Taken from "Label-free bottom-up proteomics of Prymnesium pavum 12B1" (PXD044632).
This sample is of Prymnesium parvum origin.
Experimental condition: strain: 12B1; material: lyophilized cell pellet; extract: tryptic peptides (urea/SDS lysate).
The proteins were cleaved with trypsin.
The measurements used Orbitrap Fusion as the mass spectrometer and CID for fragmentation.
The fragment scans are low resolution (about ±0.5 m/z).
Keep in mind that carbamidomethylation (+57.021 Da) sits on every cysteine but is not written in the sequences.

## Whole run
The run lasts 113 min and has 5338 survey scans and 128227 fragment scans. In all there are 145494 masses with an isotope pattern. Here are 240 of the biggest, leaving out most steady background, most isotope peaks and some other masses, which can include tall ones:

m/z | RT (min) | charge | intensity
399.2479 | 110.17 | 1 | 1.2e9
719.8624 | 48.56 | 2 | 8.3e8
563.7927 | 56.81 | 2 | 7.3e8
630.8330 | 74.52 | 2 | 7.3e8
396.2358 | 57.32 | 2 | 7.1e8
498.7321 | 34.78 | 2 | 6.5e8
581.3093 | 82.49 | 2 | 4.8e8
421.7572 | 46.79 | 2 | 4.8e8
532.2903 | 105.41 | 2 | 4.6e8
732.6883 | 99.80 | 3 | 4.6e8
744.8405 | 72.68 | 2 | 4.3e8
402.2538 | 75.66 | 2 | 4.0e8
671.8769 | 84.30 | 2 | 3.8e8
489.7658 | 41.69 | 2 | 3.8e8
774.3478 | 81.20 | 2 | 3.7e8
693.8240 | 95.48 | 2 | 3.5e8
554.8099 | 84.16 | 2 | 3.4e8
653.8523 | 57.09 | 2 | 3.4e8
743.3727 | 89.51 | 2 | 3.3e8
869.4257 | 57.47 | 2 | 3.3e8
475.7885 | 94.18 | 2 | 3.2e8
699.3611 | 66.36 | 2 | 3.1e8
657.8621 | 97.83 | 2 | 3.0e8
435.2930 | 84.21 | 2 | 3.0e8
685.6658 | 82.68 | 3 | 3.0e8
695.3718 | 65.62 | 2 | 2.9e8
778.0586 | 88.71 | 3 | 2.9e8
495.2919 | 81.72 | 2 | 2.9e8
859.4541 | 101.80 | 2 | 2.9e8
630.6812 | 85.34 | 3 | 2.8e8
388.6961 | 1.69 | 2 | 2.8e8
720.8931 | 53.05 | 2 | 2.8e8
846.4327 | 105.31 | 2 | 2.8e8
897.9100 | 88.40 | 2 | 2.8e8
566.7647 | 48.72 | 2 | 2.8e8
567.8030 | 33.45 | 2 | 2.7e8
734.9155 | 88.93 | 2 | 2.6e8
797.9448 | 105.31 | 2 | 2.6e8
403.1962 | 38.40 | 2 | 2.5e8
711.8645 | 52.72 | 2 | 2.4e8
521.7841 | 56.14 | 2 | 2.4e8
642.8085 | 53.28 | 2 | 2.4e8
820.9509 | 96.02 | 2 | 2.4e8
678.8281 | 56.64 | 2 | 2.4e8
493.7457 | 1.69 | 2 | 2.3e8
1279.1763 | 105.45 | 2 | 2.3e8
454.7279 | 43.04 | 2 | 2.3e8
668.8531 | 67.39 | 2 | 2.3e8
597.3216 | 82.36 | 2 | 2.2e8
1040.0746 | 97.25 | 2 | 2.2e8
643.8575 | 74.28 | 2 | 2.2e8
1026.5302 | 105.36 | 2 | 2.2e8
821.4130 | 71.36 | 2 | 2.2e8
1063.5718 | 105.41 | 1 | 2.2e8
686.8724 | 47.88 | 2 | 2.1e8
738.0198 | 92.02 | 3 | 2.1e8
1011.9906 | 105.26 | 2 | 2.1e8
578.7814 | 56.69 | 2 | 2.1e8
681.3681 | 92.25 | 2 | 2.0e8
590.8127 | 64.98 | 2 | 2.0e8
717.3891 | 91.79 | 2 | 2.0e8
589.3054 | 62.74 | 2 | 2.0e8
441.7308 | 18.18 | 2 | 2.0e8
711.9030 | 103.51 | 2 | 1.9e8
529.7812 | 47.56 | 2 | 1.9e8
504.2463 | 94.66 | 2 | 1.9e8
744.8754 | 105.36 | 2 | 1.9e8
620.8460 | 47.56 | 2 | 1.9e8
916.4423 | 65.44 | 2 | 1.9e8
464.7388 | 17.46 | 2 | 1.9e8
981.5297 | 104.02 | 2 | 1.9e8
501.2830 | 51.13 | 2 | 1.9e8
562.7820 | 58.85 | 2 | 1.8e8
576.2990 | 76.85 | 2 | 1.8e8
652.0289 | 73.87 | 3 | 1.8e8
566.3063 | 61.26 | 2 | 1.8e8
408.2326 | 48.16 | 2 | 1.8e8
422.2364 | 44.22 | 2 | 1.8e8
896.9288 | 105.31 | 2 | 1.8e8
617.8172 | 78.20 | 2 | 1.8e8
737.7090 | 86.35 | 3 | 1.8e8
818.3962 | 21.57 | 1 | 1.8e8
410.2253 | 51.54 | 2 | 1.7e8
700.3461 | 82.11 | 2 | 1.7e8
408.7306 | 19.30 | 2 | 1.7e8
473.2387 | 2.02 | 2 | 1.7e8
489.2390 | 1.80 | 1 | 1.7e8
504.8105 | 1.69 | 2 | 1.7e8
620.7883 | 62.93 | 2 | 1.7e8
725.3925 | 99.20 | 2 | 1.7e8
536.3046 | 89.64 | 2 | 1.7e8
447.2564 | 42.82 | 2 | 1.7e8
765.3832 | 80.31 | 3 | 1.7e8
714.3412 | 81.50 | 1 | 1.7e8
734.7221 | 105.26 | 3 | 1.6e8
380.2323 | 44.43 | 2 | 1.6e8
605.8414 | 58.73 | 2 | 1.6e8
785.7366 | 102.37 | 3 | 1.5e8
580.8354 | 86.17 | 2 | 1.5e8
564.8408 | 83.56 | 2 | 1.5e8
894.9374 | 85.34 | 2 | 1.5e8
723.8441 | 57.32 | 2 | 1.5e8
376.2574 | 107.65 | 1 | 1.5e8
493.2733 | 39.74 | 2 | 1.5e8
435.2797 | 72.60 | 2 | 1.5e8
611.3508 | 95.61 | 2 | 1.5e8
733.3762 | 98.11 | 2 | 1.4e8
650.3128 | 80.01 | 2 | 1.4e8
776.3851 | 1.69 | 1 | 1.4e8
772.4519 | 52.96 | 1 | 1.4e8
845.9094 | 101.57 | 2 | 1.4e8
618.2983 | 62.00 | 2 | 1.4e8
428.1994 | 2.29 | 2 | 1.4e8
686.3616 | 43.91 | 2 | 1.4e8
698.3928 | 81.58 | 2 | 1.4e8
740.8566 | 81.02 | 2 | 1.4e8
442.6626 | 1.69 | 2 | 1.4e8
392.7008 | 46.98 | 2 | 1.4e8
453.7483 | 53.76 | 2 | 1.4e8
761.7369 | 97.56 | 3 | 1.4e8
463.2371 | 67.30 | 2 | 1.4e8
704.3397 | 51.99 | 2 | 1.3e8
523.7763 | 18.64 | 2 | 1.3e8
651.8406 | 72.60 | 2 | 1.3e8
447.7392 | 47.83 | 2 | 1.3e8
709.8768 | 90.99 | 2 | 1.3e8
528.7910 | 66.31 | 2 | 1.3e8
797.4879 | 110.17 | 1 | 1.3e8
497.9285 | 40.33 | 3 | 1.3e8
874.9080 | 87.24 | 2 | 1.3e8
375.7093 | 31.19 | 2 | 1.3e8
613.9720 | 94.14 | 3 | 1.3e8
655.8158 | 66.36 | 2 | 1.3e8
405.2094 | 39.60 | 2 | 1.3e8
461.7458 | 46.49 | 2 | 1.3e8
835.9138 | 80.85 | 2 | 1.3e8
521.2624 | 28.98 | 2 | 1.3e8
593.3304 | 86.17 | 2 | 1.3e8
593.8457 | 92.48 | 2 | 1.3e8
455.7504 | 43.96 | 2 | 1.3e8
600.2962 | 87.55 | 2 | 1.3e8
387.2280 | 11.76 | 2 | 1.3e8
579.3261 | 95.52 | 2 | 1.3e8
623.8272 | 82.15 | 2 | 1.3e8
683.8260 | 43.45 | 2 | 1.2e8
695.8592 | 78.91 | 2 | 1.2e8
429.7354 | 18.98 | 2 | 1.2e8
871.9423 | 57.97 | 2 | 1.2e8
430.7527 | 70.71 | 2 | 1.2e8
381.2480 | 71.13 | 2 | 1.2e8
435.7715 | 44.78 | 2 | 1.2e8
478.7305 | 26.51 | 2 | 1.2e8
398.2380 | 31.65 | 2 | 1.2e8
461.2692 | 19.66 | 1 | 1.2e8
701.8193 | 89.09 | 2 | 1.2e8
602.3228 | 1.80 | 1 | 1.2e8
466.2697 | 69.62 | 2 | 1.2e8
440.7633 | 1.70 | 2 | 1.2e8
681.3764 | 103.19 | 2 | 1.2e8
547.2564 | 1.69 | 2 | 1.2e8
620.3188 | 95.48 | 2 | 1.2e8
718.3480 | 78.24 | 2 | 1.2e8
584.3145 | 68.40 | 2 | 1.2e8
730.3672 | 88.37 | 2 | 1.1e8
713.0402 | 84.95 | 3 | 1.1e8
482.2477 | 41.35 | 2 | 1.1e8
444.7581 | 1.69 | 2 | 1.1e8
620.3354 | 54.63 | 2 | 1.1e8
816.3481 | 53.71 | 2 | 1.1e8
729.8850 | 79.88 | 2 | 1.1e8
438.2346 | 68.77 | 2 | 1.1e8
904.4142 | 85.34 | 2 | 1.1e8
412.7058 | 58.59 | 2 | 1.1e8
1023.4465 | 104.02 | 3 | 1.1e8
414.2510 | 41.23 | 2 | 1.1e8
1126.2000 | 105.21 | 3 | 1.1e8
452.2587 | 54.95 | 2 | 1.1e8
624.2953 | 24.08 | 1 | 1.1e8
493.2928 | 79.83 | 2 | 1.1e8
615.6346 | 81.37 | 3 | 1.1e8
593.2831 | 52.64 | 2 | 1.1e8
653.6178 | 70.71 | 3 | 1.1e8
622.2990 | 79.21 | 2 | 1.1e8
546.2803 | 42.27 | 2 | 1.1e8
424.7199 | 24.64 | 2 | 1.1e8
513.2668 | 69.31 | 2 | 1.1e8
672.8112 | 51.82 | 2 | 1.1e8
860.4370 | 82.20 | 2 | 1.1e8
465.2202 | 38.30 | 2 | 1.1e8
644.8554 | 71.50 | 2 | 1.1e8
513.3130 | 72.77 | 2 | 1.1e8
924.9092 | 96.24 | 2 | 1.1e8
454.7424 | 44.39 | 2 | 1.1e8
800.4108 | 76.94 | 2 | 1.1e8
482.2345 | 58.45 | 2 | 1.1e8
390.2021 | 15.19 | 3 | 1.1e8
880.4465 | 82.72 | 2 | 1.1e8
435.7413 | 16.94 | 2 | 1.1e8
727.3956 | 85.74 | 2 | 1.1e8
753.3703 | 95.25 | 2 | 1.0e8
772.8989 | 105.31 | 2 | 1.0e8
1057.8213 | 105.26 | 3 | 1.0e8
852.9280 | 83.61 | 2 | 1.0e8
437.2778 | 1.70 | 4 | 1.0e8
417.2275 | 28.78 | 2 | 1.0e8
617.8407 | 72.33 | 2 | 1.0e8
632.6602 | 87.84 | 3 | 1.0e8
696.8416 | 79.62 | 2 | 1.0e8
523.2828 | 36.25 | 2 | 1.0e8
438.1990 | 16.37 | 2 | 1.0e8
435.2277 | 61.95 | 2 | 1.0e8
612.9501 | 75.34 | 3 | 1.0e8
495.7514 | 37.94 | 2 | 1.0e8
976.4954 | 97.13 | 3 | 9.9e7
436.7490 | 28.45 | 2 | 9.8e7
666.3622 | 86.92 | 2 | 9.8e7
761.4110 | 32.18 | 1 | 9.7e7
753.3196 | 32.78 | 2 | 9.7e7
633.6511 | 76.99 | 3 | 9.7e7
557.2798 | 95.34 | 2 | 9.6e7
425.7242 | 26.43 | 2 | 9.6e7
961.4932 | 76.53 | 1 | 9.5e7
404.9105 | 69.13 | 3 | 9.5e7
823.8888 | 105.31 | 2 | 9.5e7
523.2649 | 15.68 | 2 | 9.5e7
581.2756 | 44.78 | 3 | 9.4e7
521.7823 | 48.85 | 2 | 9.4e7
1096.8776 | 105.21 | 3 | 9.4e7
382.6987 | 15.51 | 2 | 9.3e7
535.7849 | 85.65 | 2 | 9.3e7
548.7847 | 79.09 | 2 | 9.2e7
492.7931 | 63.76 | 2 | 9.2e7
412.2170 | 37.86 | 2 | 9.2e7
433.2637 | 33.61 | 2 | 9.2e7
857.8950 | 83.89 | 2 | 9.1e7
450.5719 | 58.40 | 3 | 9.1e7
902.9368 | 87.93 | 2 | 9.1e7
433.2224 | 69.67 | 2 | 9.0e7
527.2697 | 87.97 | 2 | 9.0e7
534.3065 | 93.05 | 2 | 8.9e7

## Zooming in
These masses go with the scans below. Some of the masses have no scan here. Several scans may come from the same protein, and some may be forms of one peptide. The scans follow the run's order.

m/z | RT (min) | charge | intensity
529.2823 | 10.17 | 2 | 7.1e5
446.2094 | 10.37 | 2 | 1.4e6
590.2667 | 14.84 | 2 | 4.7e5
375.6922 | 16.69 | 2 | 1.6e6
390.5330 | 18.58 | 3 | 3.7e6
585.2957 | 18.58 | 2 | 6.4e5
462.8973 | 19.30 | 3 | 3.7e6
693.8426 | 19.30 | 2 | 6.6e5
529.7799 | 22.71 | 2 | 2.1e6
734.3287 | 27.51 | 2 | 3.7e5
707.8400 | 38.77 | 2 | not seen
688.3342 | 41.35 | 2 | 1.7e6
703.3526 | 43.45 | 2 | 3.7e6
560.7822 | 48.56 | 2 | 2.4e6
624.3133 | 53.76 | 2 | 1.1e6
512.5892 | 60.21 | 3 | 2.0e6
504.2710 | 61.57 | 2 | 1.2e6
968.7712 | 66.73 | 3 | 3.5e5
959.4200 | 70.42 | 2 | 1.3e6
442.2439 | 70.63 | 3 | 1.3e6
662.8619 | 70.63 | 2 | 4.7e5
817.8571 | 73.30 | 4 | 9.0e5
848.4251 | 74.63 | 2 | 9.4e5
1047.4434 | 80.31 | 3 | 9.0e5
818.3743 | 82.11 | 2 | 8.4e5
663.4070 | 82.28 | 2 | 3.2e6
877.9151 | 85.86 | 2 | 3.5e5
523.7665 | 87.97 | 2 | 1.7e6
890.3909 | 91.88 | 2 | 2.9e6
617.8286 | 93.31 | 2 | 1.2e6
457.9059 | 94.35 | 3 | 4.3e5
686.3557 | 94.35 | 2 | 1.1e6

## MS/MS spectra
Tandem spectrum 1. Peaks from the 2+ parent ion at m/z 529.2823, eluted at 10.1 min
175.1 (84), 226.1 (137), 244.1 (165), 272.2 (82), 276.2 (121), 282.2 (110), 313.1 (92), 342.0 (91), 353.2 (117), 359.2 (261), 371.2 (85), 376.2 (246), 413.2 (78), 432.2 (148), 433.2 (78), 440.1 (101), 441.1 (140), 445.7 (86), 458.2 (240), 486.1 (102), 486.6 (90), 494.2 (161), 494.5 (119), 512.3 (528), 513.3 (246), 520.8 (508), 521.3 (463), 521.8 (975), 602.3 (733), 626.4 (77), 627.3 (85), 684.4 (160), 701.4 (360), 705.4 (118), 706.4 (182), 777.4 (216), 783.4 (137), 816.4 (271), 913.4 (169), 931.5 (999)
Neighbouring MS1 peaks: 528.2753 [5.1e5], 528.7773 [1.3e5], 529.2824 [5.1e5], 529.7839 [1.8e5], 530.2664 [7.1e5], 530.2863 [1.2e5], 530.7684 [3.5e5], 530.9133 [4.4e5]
Peak annotations:
mz,ion
276.2,y2
282.2,b3
353.2,b4
432.2,y3
440.1,b5
626.4,b7
705.4,y6
Matches:
- APLASADREK	90%

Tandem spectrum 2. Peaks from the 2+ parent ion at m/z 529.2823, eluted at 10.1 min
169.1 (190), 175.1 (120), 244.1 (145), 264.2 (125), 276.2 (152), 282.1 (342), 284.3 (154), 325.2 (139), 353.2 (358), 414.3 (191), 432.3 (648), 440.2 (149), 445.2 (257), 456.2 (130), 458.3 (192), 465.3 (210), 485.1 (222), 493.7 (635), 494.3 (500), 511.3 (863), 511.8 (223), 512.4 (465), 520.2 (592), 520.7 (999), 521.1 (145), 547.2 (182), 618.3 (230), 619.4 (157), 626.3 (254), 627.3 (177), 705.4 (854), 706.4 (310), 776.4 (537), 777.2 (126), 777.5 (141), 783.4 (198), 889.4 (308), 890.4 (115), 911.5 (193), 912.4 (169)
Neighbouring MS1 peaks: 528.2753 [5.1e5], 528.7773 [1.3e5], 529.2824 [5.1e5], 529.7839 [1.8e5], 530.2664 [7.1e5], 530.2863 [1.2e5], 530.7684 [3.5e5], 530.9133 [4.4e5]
The same precursor as scan 1 and at about the same time. The peaks in common include scan 1's b3, b4, b5, b7, y2, y3 and y6.
Peak annotations:
mz,ion
169.1,b2
264.2,b3-H2O
276.2,y2
282.1,b3
325.2,a4
353.2,b4
414.3,y3-H2O
432.3,y3
440.2,b5
445.2,y8(2+)
456.2,b9(2+)
493.7,y9(2+)
511.3,b6
520.7,parent-H2O(2+)
547.2,y4
618.3,y5
626.3,b7
705.4,y6
706.4,y6 iso1
776.4,y7
889.4,y8
890.4,y8 iso1
911.5,b9
Matches:
- APLASADREK	99%

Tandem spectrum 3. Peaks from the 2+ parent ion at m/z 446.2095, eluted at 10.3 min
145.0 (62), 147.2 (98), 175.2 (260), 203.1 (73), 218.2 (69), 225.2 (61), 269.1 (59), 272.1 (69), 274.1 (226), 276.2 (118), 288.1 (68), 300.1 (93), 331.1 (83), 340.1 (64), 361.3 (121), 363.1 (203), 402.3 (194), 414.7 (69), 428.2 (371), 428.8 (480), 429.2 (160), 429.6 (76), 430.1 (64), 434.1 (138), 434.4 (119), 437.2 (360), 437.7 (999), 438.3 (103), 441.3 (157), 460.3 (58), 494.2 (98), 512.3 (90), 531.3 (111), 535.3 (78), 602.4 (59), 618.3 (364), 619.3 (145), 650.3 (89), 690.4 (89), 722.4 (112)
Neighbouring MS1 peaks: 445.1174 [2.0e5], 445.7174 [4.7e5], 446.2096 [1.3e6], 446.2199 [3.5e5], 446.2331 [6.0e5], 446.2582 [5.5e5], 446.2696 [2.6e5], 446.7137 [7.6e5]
Peak annotations:
mz,ion
145.0,b2
175.2,y1
274.1,b3
288.1,y2
402.3,y3
437.7,parent-H2O(2+)
531.3,y4
618.3,y5
619.3,y5 iso1
Matches:
- SGESENIR	99%

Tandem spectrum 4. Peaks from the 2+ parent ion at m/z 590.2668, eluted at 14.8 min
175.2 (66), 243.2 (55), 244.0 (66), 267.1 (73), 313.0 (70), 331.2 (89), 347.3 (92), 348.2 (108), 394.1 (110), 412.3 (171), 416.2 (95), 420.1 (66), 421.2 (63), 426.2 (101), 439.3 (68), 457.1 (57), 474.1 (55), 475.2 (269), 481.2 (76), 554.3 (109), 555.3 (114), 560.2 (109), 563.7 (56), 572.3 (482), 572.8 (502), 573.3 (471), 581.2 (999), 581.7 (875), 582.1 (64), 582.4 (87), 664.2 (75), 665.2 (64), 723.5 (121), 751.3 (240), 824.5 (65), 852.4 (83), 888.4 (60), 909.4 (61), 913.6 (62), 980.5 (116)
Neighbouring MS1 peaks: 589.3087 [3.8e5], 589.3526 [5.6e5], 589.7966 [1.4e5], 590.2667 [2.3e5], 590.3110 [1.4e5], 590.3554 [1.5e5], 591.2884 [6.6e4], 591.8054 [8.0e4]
Peak annotations:
mz,ion
243.2,a3
331.2,y3-H2O
412.3,b5-NH3
555.3,b7-H2O
581.2,parent-H2O(2+)
664.2,y6
751.3,y7
852.4,y8
909.4,y9
980.5,y10
Matches:
- QAAGTSGEEAMK	99%

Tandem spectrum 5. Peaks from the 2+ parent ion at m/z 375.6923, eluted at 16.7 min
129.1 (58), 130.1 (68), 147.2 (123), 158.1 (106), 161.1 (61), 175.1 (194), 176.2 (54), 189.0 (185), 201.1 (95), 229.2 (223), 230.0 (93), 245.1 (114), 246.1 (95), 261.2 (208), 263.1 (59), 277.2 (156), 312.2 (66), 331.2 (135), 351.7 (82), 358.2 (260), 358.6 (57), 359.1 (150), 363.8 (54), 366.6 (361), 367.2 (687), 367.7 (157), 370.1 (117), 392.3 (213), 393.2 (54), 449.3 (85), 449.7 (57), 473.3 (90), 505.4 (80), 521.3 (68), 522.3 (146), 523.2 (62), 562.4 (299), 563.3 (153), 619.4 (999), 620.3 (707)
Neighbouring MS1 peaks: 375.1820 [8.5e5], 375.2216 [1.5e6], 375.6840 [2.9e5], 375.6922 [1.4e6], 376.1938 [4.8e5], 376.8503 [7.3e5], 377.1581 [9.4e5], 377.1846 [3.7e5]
Peak annotations:
mz,ion
129.1,y1-H2O
130.1,y1-NH3
147.2,y1
161.1,a2
189.0,b2
246.1,b3
331.2,a4
367.2,parent-H2O(2+)
392.3,y4
393.2,y4 iso1
505.4,y5
562.4,y6
619.4,y7
Matches:
- MGGISTGK	85%

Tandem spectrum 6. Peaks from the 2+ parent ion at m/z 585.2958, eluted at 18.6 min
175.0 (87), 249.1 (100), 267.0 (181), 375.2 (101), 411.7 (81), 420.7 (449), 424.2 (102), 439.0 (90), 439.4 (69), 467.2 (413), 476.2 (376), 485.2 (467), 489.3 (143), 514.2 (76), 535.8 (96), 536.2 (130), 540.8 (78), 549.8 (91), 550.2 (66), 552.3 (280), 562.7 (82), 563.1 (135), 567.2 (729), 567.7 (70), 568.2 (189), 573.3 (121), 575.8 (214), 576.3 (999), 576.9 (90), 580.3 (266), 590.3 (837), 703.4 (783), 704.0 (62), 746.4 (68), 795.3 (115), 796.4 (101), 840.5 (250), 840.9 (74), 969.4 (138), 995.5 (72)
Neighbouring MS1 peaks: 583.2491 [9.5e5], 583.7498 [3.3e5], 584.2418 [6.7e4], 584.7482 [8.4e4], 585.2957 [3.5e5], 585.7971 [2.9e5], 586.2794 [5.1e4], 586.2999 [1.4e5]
Peak annotations:
mz,ion
175.0,y1
375.2,y3
420.7,y7(2+)
439.4,a4
467.2,b4
485.2,y8(2+)
489.3,y4
540.8,y9-H2O(2+)
549.8,y9(2+)
552.3,a5
573.3,y5-NH3
576.3,parent-H2O(2+)
580.3,b5
590.3,y5
703.4,y6
795.3,b7
840.5,y7
969.4,y8
995.5,b9
Matches:
- AEEHLTNTVR	99%

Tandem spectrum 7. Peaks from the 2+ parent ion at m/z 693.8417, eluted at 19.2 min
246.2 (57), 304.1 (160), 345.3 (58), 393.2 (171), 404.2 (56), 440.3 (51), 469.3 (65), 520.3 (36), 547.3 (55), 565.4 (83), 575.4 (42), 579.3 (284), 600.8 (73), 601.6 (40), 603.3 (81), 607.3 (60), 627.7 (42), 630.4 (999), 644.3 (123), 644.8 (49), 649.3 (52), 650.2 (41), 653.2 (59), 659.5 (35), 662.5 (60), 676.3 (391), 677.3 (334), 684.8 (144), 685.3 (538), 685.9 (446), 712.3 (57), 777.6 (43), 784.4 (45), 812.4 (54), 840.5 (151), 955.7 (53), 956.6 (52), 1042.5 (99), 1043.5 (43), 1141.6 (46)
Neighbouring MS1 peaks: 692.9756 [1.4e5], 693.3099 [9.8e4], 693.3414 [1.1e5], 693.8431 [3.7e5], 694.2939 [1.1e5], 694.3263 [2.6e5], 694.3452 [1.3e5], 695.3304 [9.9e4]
Peak annotations:
mz,ion
246.2,y2
404.2,a5
469.3,y9-H2O(2+)
547.3,b6
565.4,y11(2+)
575.4,y5
600.8,y12(2+)
644.3,y13(2+)
685.3,parent-H2O(2+)
712.3,y6
784.4,a9
812.4,b9
840.5,y8
1042.5,b11 or y10
1141.6,b12
Matches:
- VSASSDGAHTEVVK	99%

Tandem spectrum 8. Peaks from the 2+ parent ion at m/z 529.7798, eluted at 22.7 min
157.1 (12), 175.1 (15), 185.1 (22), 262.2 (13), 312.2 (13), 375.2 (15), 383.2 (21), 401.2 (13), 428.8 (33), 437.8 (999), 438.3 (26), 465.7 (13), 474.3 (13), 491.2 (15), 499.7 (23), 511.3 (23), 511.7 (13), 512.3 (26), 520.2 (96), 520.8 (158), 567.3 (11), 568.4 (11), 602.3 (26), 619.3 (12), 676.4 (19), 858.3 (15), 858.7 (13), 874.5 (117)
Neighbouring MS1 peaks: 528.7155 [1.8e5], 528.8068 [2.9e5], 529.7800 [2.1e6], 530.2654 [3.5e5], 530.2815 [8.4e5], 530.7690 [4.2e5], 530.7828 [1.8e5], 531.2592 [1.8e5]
Peak annotations:
mz,ion
175.1,y1
185.1,b2
383.2,b4
428.8,y9-H2O(2+)
437.8,y9(2+)
520.8,parent-H2O(2+)
602.3,y6-NH3
874.5,y9
Matches:
- ALPTGQGTTGR	99%

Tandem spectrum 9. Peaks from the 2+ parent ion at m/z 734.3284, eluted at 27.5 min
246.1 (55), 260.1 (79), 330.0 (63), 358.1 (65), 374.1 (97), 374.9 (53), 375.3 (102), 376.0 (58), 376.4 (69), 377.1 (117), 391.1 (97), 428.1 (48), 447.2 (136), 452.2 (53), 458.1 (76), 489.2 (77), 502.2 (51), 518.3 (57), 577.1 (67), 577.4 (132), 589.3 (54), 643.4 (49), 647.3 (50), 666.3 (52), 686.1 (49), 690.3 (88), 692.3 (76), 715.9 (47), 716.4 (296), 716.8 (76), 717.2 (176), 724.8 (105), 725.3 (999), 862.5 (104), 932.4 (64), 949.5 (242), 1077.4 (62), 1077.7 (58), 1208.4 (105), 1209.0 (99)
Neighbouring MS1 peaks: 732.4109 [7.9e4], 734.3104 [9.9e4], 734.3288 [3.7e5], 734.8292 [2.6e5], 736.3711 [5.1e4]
Peak annotations:
mz,ion
260.1,b2
374.1,b3-NH3
391.1,b3
447.2,y5
502.2,b4-NH3
518.3,y6
589.3,b5-NH3
647.3,y7
716.4,b6-H2O or y8-H2O
725.3,parent-H2O(2+)
862.5,y9
949.5,y10
1077.4,y11
1208.4,y12
Matches:
- QMMQSQSEAASAAK	99%

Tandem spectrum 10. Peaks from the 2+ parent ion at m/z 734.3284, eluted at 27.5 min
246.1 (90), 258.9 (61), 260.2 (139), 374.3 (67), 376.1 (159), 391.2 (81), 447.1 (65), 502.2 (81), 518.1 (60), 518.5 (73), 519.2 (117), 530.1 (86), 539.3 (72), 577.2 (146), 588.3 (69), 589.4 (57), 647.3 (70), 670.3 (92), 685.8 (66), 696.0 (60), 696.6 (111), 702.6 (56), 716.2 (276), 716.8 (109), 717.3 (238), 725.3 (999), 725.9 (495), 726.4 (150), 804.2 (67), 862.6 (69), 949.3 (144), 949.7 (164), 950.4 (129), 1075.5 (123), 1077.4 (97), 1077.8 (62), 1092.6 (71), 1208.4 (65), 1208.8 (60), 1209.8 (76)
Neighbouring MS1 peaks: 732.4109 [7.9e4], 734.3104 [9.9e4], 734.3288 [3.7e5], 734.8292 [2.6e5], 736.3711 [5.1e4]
The same precursor as scan 9 and at about the same time. Shared peaks include scan 9's b3, y5, y6, y7, y9, y10, y11 and y12.
Peak annotations:
mz,ion
260.2,b2
374.3,b3-NH3
376.1,y4
391.2,b3
447.1,y5
502.2,b4-NH3
518.5,y6
519.2,b4
539.3,y11(2+)
588.3,b5-H2O
647.3,y7
670.3,y13(2+)
716.2,b6-H2O
725.3,parent-H2O(2+)
804.2,b7-NH3
862.6,y9
949.7,y10
1075.5,b10-NH3
1077.4,y11
1092.6,b10
1208.4,y12
Matches:
- QMMQSQSEAASAAK	99%

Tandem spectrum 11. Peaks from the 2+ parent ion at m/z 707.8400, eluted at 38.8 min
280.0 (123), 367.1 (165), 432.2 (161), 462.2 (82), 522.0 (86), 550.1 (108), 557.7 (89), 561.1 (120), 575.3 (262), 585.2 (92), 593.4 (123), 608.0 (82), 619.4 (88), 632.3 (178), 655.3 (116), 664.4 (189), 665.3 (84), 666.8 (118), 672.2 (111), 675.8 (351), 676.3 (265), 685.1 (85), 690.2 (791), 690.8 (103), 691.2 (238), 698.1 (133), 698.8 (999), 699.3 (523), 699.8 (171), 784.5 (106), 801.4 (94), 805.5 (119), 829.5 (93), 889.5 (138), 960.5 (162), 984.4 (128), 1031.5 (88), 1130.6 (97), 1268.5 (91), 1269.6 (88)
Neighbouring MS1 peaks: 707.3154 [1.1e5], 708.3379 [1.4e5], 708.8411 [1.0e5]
Peak annotations:
mz,ion
432.2,a5
522.0,y10(2+)
575.3,b6 or y5
632.3,b7
698.8,parent-H2O(2+)
1268.5,b13
1269.6,b13 iso1
Matches:
- (+27.99)-VSASSDGAHTEVVK	30%

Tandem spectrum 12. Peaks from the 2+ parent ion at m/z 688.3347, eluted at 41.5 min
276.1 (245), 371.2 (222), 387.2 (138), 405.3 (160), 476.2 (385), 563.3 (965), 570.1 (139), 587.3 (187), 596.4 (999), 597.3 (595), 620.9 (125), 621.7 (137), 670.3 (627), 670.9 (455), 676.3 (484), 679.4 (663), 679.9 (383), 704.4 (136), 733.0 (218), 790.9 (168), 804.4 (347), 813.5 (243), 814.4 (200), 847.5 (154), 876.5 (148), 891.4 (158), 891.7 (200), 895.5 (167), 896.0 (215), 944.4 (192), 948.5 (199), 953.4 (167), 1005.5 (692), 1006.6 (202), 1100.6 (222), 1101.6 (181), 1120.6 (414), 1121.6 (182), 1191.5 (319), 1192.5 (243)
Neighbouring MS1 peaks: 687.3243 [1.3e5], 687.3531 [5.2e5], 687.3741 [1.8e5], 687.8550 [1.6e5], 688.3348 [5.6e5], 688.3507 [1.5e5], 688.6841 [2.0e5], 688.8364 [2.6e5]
Peak annotations:
mz,ion
276.1,y2
371.2,b4
387.2,y3-H2O
405.3,y3
476.2,y4
563.3,y5
587.3,y12-H2O(2+)
596.4,y12(2+)
676.3,y6
679.4,parent-H2O(2+)
804.4,y7
813.5,b9
891.4,y8
948.5,y9
953.4,b11-H2O
1005.5,y10
1006.6,y10 iso1
1100.6,b12
1101.6,b12 iso1
1120.6,y11
1121.6,y11 iso1
1191.5,y12
1192.5,y12 iso1
Matches:
- ALADGGSQLSAEEK	99%

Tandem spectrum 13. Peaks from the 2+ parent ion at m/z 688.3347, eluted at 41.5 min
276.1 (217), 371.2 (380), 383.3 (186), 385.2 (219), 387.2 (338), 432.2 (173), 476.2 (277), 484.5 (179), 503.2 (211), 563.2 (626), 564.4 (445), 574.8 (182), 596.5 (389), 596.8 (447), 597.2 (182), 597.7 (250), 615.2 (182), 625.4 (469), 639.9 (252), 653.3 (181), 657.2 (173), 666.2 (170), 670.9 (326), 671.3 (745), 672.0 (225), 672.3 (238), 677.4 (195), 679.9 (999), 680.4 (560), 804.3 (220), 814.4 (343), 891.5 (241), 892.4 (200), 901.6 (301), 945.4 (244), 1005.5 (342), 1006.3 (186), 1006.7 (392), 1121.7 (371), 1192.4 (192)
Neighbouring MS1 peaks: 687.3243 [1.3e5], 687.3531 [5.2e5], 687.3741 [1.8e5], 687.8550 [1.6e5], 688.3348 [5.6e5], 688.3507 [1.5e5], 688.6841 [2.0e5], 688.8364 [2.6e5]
The same precursor as scan 12 and at about the same time. Shared peaks include that scan's b4, y2, y4, y5, y7, y8, y10 and y12(2+).
Peak annotations:
mz,ion
276.1,y2
371.2,b4
387.2,y3-H2O
476.2,y4
503.2,y10(2+)
563.2,y5
596.5,y12(2+)
653.3,y13(2+)
804.3,y7
891.5,y8
1005.5,y10
1006.3,y10 iso1
Matches:
- ALADGGSQLSAEEK	99%

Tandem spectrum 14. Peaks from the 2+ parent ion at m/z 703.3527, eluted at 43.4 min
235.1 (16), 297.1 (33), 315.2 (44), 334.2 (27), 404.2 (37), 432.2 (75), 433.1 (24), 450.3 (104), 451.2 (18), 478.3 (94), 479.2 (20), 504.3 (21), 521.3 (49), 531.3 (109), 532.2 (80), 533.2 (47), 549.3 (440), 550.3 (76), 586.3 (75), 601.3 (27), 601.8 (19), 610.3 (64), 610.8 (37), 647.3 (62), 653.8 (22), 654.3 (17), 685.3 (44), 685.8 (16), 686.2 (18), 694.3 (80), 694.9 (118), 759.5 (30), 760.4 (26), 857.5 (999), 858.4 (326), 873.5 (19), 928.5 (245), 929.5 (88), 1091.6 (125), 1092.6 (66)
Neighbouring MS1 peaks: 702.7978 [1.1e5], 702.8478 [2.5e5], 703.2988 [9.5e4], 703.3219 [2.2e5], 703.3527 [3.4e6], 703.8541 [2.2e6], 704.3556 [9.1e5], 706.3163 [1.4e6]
Peak annotations:
mz,ion
297.1,b3-H2O
315.2,b3
404.2,y3
450.3,a4
478.3,b4
479.2,b4 iso1
521.3,a5
531.3,b5-H2O
549.3,b5
550.3,b5 iso1
601.3,y10-H2O(2+)
610.3,y10(2+)
647.3,y5
653.8,y11(2+)
759.5,b7
857.5,y7
858.4,y7 iso1
873.5,b8
928.5,y8
929.5,y8 iso1
1091.6,y9
1092.6,y9 iso1
Matches:
- VSQYAPINETQR	99%

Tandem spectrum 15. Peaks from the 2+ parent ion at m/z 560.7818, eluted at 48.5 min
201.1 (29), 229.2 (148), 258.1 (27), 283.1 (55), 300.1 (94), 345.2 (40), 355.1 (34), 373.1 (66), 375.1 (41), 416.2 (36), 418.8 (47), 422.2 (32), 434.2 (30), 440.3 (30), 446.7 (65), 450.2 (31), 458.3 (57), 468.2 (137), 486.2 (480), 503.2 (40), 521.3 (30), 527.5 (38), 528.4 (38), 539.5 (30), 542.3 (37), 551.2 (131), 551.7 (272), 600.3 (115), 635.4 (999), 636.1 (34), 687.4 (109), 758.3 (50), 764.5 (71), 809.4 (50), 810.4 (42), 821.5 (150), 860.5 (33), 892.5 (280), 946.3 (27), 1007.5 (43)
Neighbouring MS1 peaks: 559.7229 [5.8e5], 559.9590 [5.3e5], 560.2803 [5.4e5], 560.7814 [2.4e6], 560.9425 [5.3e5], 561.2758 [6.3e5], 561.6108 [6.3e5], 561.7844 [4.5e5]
Peak annotations:
mz,ion
201.1,a2
229.2,b2
300.1,b3
375.1,y3
458.3,a5
468.2,b5-H2O
486.2,b5
521.3,y4-NH3
551.7,parent-H2O(2+)
635.4,y5
764.5,y6
821.5,y7
892.5,y8
946.3,b9
1007.5,y9
Matches:
- LDAGEPYTVR	99%

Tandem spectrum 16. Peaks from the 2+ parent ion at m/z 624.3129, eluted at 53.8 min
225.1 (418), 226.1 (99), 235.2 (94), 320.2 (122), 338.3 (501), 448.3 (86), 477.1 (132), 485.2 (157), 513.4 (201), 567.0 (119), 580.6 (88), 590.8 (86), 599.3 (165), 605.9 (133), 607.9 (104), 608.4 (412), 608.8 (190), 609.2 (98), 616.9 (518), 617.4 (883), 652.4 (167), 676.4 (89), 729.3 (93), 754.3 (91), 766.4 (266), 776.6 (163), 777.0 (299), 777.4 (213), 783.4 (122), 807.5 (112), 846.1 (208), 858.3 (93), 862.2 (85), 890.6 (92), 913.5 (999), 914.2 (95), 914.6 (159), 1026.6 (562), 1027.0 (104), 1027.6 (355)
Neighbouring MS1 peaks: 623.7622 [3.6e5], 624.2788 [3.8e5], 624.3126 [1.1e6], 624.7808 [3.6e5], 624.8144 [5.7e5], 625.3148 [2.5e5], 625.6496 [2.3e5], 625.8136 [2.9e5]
Peak annotations: no ion series assigned
Matches: not identified

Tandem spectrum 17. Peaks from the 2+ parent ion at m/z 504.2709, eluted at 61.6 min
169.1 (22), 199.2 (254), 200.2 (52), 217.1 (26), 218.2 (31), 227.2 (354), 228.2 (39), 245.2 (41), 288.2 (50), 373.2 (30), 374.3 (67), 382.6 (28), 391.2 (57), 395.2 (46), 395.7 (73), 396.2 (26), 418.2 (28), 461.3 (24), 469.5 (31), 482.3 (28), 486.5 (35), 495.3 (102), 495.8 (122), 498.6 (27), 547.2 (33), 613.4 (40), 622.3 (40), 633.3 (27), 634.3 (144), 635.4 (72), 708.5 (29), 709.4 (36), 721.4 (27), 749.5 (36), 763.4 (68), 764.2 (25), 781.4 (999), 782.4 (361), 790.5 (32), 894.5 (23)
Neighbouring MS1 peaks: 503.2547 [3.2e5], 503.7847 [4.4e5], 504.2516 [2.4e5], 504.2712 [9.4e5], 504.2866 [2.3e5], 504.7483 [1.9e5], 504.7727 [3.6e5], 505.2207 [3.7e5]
Peak annotations:
mz,ion
199.2,a2
218.2,y2
227.2,b2
374.3,b3
391.2,y7(2+)
418.2,y4
461.3,b4
495.3,parent-H2O(2+)
547.2,y5
634.3,y6
635.4,y6 iso1
763.4,y7-H2O
764.2,y7-H2O iso1
781.4,y7
782.4,y7 iso1
790.5,b7
894.5,y8
Matches:
- LLFSEAEAK	99%

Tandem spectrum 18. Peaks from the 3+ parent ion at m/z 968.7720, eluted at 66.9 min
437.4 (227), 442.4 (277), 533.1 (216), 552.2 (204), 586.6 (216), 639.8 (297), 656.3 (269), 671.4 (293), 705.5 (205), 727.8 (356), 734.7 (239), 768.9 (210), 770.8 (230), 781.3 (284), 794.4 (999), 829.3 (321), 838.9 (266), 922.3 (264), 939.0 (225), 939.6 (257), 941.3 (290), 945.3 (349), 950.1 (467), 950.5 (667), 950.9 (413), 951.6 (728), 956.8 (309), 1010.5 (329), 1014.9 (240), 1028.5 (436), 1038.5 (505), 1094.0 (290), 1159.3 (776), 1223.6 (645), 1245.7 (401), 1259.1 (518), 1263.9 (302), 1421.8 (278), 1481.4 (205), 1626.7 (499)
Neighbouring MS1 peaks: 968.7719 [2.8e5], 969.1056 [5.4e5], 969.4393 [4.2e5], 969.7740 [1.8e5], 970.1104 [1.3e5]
Peak annotations:
mz,ion
639.8,y11(2+)
794.4,y6
829.3,b9
939.0,y16(2+)
1010.5,b12-H2O
1028.5,b12
1038.5,y19(2+)
1094.0,y20-NH3(2+) or y20-H2O(2+)
1159.3,y21(2+)
1223.6,y23(2+)
1259.1,y24(2+)
1626.7,b17
Matches:
- DGSQAGANQAGAPDEEQPSSNVPLWHNK	90%

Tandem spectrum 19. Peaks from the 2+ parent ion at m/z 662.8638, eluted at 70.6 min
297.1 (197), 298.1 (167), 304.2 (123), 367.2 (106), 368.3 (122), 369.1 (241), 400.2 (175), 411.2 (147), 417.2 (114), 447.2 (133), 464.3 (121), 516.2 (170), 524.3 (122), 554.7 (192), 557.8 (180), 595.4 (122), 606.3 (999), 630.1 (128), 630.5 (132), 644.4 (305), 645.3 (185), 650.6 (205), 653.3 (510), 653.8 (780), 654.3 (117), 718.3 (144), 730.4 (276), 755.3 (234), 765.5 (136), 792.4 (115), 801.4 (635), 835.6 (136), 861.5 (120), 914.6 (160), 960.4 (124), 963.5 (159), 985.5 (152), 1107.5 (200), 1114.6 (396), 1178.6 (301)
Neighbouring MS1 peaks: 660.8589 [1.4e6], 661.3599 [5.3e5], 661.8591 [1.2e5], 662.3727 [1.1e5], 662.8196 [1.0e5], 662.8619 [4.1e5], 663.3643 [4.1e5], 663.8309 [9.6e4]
Peak annotations:
mz,ion
411.2,b4
447.2,y4-NH3
464.3,y4
524.3,b5
557.8,y10(2+)
595.4,b6
606.3,y11(2+)
653.8,parent-H2O(2+)
730.4,y6
801.4,y7
861.5,b8
914.6,y8
960.4,b9
985.5,y9
1107.5,b10
1114.6,y10
1178.6,b11
Matches:
- IPEALAHEVFAK	99%

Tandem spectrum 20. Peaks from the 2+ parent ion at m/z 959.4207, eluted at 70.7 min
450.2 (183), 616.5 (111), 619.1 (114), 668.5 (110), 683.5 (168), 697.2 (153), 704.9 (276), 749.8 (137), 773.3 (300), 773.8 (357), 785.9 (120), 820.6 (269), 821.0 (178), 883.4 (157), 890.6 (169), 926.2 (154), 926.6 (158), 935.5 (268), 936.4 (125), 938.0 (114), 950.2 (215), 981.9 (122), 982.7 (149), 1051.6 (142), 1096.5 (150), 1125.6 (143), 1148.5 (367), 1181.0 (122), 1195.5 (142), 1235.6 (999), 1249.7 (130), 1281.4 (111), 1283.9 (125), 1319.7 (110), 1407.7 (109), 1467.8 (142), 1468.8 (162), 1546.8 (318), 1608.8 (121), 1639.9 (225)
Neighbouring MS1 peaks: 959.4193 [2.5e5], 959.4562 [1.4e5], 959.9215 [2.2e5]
Peak annotations: no ion series assigned
Matches: not identified

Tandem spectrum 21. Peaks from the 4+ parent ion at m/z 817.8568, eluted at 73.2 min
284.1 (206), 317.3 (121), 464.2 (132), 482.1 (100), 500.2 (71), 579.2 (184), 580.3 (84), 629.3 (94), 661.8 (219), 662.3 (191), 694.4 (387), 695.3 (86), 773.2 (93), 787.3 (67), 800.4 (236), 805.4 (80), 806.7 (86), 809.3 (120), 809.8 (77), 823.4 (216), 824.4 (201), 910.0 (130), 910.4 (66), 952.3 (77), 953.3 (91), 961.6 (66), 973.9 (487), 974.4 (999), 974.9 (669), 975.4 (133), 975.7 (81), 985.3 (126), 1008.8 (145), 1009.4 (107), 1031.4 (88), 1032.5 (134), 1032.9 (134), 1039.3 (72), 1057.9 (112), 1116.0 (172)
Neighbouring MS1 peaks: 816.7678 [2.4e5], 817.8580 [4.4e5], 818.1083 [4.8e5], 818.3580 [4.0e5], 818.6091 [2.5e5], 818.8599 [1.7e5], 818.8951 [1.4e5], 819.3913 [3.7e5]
Peak annotations:
mz,ion
317.3,y3
464.2,y4
579.2,y5
580.3,y5 iso1
661.8,y12(2+)
694.4,y6
695.3,y6 iso1
773.2,b22(3+)
787.3,b15(2+)
805.4,y7-H2O
823.4,y7
952.3,y8
974.4,b18(2+)
1031.4,b10
1039.3,y9
1057.9,b20(2+)
Matches:
- KGTTQSDEALVDEAKDEEPADSEEDDFAAR	90%

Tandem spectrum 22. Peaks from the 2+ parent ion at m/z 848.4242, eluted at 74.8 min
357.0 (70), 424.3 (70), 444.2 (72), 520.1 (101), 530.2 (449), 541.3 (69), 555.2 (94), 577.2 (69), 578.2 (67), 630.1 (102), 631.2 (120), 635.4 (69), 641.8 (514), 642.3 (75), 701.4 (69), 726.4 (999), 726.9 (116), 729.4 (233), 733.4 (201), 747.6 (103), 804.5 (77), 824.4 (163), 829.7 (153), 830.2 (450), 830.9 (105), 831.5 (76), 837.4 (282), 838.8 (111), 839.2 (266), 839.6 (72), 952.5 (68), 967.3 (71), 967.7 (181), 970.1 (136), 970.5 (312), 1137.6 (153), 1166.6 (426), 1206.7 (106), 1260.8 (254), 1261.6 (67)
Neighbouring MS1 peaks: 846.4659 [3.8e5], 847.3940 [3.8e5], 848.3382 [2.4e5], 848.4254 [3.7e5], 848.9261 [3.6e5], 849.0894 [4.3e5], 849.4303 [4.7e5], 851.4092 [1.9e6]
Peak annotations:
mz,ion
530.2,y4
541.3,b6-H2O
701.4,a8
726.4,y6
729.4,b8
824.4,b9-H2O
837.4,y7-NH3
839.2,parent-H2O(2+)
952.5,b10-H2O
967.7,y8
970.5,b10
1137.6,y10
1166.6,b12
Matches:
- ADDSAVAVLQPVPEER	90%

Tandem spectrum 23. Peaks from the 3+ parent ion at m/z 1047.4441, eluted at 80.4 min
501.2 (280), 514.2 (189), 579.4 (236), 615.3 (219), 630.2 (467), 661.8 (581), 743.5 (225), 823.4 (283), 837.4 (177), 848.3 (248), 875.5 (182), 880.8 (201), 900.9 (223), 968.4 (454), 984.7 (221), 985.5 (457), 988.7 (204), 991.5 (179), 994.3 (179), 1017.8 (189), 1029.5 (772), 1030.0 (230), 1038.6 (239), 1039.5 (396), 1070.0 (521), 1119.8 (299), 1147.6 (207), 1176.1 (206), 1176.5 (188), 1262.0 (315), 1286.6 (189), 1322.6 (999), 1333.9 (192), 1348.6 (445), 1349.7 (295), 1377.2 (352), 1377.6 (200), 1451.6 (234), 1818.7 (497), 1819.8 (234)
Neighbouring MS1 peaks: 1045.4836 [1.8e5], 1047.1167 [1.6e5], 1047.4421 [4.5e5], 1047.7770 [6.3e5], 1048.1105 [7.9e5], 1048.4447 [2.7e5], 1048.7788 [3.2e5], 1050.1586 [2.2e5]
Relative to scan 21, the neutral mass is about 128.09 Da lighter. Recurring here: that scan's y5, y7, y9 and y12(2+). Moved by the same mass, divided by the ion's charge: scan 21's b20(2+) to 994.3 (b19(2+) here).
Peak annotations:
mz,ion
579.4,y5
661.8,y12(2+)
823.4,y7
848.3,y15(2+)
875.5,a9
900.9,b17-H2O(2+)
994.3,b19(2+)
1039.5,y9
1070.0,y19(2+)
1119.8,y20(2+)
1176.1,y21(2+)
1322.6,y12
1333.9,y24(2+)
1377.2,y25(2+)
1451.6,y13
1818.7,b17
1819.8,b17 iso1
Matches:
- GTTQSDEALVDEAKDEEPADSEEDDFAAR	90%

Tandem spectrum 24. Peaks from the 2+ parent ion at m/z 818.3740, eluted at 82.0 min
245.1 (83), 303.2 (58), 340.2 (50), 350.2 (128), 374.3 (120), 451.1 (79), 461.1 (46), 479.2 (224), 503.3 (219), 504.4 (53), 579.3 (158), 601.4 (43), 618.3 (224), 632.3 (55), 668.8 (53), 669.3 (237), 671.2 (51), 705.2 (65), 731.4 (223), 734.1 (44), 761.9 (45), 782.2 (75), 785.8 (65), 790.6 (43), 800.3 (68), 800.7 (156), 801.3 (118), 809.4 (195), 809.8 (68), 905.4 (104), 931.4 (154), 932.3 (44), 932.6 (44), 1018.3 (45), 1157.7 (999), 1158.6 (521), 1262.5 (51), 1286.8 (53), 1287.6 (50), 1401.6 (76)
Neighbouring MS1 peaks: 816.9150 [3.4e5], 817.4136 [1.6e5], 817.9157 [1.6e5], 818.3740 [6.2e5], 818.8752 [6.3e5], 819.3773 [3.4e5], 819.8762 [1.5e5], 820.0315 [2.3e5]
Peak annotations:
mz,ion
303.2,y2
350.2,b3
374.3,y3
451.1,a4
461.1,b4-H2O
479.2,b4
503.3,y4
504.4,y4 iso1
579.3,y10(2+)
601.4,y5-NH3
618.3,y5
705.2,b6
731.4,y6
809.4,parent-H2O(2+)
905.4,b8
931.4,y8
932.3,y8 iso1
1157.7,y10
1158.6,y10 iso1
1262.5,b11
1401.6,y12
Matches:
- SFDEPELSLDEAQR	99%

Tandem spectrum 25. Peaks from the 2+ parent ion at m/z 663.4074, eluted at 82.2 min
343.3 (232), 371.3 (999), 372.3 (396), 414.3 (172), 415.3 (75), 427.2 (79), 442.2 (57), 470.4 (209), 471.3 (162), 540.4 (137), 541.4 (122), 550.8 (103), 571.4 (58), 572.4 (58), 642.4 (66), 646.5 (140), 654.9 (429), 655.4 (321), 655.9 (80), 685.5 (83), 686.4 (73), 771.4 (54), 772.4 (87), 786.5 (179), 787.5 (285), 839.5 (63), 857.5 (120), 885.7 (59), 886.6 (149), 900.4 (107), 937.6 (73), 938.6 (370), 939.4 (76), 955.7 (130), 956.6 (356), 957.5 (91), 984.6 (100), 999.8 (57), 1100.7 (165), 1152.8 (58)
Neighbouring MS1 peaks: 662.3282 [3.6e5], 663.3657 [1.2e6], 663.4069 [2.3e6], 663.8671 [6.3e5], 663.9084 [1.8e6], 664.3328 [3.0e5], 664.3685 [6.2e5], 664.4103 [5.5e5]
Peak annotations:
mz,ion
343.3,y6(2+)
371.3,y3
470.4,y4
540.4,b5
571.4,y5
685.5,y6
786.5,y7
839.5,b8-NH3
885.7,y8
937.6,b9-H2O
938.6,b9-NH3
955.7,b9
Matches:
- LITLVTNTVPVR	99%

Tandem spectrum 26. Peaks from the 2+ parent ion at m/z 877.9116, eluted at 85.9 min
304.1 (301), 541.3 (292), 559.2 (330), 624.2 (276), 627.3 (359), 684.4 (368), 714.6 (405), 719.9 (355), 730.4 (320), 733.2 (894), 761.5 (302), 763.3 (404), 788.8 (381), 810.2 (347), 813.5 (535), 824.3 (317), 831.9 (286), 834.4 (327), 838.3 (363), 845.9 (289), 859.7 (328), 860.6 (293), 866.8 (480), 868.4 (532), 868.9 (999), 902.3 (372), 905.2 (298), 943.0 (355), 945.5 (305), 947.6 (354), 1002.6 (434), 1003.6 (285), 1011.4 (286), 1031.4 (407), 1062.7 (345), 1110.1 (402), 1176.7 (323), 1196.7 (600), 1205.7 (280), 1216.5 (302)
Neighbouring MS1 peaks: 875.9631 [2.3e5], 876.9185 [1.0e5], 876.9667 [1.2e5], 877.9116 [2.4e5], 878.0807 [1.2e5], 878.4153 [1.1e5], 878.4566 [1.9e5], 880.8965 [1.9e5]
Peak annotations: no ion series assigned
Matches: no reliable match

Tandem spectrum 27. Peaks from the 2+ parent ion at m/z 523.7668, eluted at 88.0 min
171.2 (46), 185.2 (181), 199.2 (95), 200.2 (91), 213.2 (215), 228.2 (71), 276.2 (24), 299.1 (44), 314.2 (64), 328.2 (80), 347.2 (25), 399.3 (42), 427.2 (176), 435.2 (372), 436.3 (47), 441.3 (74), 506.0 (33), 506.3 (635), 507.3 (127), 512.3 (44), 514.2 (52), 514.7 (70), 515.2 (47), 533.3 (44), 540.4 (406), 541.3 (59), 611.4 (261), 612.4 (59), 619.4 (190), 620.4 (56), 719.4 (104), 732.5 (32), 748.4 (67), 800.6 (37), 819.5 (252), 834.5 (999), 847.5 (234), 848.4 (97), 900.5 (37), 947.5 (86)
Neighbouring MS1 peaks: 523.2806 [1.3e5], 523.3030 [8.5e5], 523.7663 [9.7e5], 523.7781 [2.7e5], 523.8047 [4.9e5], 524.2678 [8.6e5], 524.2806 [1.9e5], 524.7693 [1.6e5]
Peak annotations:
mz,ion
185.2,a2
213.2,b2
276.2,y2
328.2,b3
347.2,y3
514.2,b4
514.7,parent-H2O(2+)
533.3,y4
719.4,y5
834.5,y6
900.5,b7
947.5,y7
Matches:
- VLDWWAEK	99%

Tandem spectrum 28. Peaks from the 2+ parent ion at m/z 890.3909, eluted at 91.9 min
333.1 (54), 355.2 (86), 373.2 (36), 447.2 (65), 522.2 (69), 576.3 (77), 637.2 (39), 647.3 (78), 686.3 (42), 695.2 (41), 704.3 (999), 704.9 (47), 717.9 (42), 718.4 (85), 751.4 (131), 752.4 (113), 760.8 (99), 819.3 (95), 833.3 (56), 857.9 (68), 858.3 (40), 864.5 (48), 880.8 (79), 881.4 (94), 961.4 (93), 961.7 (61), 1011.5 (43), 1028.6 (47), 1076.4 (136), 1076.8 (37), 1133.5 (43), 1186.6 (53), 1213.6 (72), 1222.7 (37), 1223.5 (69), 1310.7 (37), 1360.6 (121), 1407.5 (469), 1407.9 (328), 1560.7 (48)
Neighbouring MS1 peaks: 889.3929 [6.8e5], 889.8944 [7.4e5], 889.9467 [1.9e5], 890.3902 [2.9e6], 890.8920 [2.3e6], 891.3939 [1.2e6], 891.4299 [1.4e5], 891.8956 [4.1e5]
Peak annotations:
mz,ion
333.1,y2
355.2,b4-H2O
373.2,b4
576.3,y4
647.3,y5
686.3,b7-H2O
704.3,b7
718.4,y6
760.8,y14(2+)
819.3,b8
833.3,y7
858.3,b9-H2O
881.4,parent-H2O(2+)
961.4,y9
1076.4,y10
1133.5,b12
1186.6,b13-H2O
1223.5,y11
1310.7,y12
1407.5,y13
Matches:
- DGSLPSFDGADAADQWK	99%

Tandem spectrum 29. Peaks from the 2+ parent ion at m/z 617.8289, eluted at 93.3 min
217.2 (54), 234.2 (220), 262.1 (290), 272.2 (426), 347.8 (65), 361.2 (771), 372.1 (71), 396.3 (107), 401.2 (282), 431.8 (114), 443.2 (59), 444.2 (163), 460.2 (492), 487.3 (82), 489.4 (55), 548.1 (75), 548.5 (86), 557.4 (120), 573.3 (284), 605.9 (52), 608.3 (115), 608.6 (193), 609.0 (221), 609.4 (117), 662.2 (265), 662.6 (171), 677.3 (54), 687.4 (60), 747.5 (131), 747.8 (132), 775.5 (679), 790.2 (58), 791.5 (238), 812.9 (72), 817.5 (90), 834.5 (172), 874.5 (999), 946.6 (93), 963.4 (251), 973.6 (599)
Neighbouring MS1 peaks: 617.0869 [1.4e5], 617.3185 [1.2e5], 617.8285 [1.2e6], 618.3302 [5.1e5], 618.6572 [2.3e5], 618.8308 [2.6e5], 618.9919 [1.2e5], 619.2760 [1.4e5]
Peak annotations:
mz,ion
234.2,a2
262.1,b2
272.2,y2
361.2,b3
401.2,y3
443.2,b4-NH3
460.2,b4
487.3,y8(2+)
548.5,y4
573.3,b5
609.0,parent-H2O(2+)
662.2,y5
687.4,b6
775.5,y6
817.5,b7-NH3
834.5,b7
874.5,y7
963.4,b8
973.6,y8
Matches:
- NFVVINFEPR	99%

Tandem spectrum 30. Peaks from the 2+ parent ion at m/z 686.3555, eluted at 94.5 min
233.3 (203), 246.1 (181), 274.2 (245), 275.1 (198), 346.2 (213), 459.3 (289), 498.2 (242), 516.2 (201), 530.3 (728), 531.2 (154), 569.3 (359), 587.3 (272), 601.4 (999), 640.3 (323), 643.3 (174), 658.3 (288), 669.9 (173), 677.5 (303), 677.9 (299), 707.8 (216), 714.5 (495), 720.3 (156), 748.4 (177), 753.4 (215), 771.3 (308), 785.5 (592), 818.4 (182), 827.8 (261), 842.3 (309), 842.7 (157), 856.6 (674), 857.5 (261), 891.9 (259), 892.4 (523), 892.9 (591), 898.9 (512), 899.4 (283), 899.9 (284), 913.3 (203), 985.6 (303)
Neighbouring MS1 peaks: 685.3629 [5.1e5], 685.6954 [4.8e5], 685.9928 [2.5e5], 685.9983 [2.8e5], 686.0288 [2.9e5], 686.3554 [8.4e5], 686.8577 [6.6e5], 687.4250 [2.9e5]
Peak annotations:
mz,ion
346.2,y4
459.3,y5
498.2,b5-H2O
516.2,b5
530.3,y6
531.2,y6 iso1
569.3,b6-H2O
587.3,b6
601.4,y7
640.3,b7-H2O
658.3,b7
677.5,parent-H2O(2+)
714.5,y8
753.4,b8-H2O
771.3,b8
785.5,y9
842.3,b9
856.6,y10
857.5,y10 iso1
913.3,b10
985.6,y11
Matches:
- EGEAEAAIAALAGAK	99%

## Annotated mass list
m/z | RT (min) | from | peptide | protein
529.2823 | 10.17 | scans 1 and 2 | APLASADREK | Piwi domain-containing protein (A0AB34JTE9)
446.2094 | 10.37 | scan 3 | SGESENIR | Piwi domain-containing protein (A0AB34JTE9)
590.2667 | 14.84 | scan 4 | QAAGTSGEEAMK | Carbohydrate kinase FGGY C-terminal domain-containing protein (A0AB34IXG6)
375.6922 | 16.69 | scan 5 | MGGISTGK | Piwi domain-containing protein (A0AB34JTE9)
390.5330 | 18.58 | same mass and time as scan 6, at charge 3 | AEEHLTNTVR | glutamate--tRNA ligase (A0AB34K5V5)
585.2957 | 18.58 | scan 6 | AEEHLTNTVR | glutamate--tRNA ligase (A0AB34K5V5)
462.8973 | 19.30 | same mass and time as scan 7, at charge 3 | VSASSDGAHTEVVK | Piwi domain-containing protein (A0AB34JTE9)
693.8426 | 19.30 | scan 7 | VSASSDGAHTEVVK | Piwi domain-containing protein (A0AB34JTE9)
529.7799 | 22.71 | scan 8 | ALPTGQGTTGR | UBA domain-containing protein (A0AB34IX26)
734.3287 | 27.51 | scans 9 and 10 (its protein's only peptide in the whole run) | QMMQSQSEAASAAK | CS domain-containing protein (A0AB34IRA0) (rests on one peptide)
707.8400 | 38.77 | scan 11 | (+27.99)-VSASSDGAHTEVVK (only a guess) | Piwi domain-containing protein (A0AB34JTE9), if the peptide is right
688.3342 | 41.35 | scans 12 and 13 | ALADGGSQLSAEEK | UBA domain-containing protein (A0AB34IX26)
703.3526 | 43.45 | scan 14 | VSQYAPINETQR | Piwi domain-containing protein (A0AB34JTE9)
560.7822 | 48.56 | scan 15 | LDAGEPYTVR | glutamate--tRNA ligase (A0AB34K5V5)
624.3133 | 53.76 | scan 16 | unknown | -
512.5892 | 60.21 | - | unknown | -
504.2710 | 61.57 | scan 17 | LLFSEAEAK | UBA domain-containing protein (A0AB34IX26)
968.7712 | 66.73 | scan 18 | DGSQAGANQAGAPDEEQPSSNVPLWHNK | PPM-type phosphatase domain-containing protein (A0AB34JXN6)
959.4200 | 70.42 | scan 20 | unknown | -
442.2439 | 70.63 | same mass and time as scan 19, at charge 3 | IPEALAHEVFAK | Piwi domain-containing protein (A0AB34JTE9)
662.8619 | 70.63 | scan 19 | IPEALAHEVFAK | Piwi domain-containing protein (A0AB34JTE9)
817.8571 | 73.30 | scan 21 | KGTTQSDEALVDEAKDEEPADSEEDDFAAR | PPM-type phosphatase domain-containing protein (A0AB34JXN6)
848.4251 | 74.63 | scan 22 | ADDSAVAVLQPVPEER | Carbohydrate kinase FGGY C-terminal domain-containing protein (A0AB34IXG6)
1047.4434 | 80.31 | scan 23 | GTTQSDEALVDEAKDEEPADSEEDDFAAR | PPM-type phosphatase domain-containing protein (A0AB34JXN6)
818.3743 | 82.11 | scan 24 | SFDEPELSLDEAQR | UBA domain-containing protein (A0AB34IX26)
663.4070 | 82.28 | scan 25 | LITLVTNTVPVR | Piwi domain-containing protein (A0AB34JTE9)
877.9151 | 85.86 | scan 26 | unknown | -
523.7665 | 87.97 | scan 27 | VLDWWAEK | Piwi domain-containing protein (A0AB34JTE9)
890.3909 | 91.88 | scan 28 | DGSLPSFDGADAADQWK | glutamate--tRNA ligase (A0AB34K5V5)
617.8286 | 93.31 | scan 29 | NFVVINFEPR | Piwi domain-containing protein (A0AB34JTE9)
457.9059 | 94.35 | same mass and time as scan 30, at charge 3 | EGEAEAAIAALAGAK | UBA domain-containing protein (A0AB34IX26)
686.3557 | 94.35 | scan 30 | EGEAEAAIAALAGAK | UBA domain-containing protein (A0AB34IX26)

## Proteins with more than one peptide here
- Scans 1, 2, 3, 5, 7, 14, 19, 25, 27 and 29: 9 peptides of Piwi domain-containing protein (AB1Y20_020427, A0AB34JTE9). These scans cover residues 21-30, 148-159, 189-200, 258-271, 432-439, 523-530, 586-603 and 1021-1032 of its 1038 residues. Scan 11 may belong here too.
- Scans 4 and 22: 2 peptides of Carbohydrate kinase FGGY C-terminal domain-containing protein (AB1Y20_004797, A0AB34IXG6). These scans cover residues 130-141 and 372-387 of its 463 residues.
- Scans 6, 15 and 28: 3 peptides of glutamate--tRNA ligase (AB1Y20_009695, A0AB34K5V5). These scans cover residues 196-205, 265-274 and 464-480 of its 556 residues.
- Scans 8, 12, 13, 17, 24 and 30: 5 peptides of UBA domain-containing protein (AB1Y20_004553, A0AB34IX26). These scans cover residues 16-24, 196-209, 325-339, 341-354 and 503-513 of its 518 residues.
- Scans 18, 21 and 23: 3 peptides of PPM-type phosphatase domain-containing protein (AB1Y20_015142, A0AB34JXN6). These scans cover residues 23-50 and 439-468 of its 495 residues.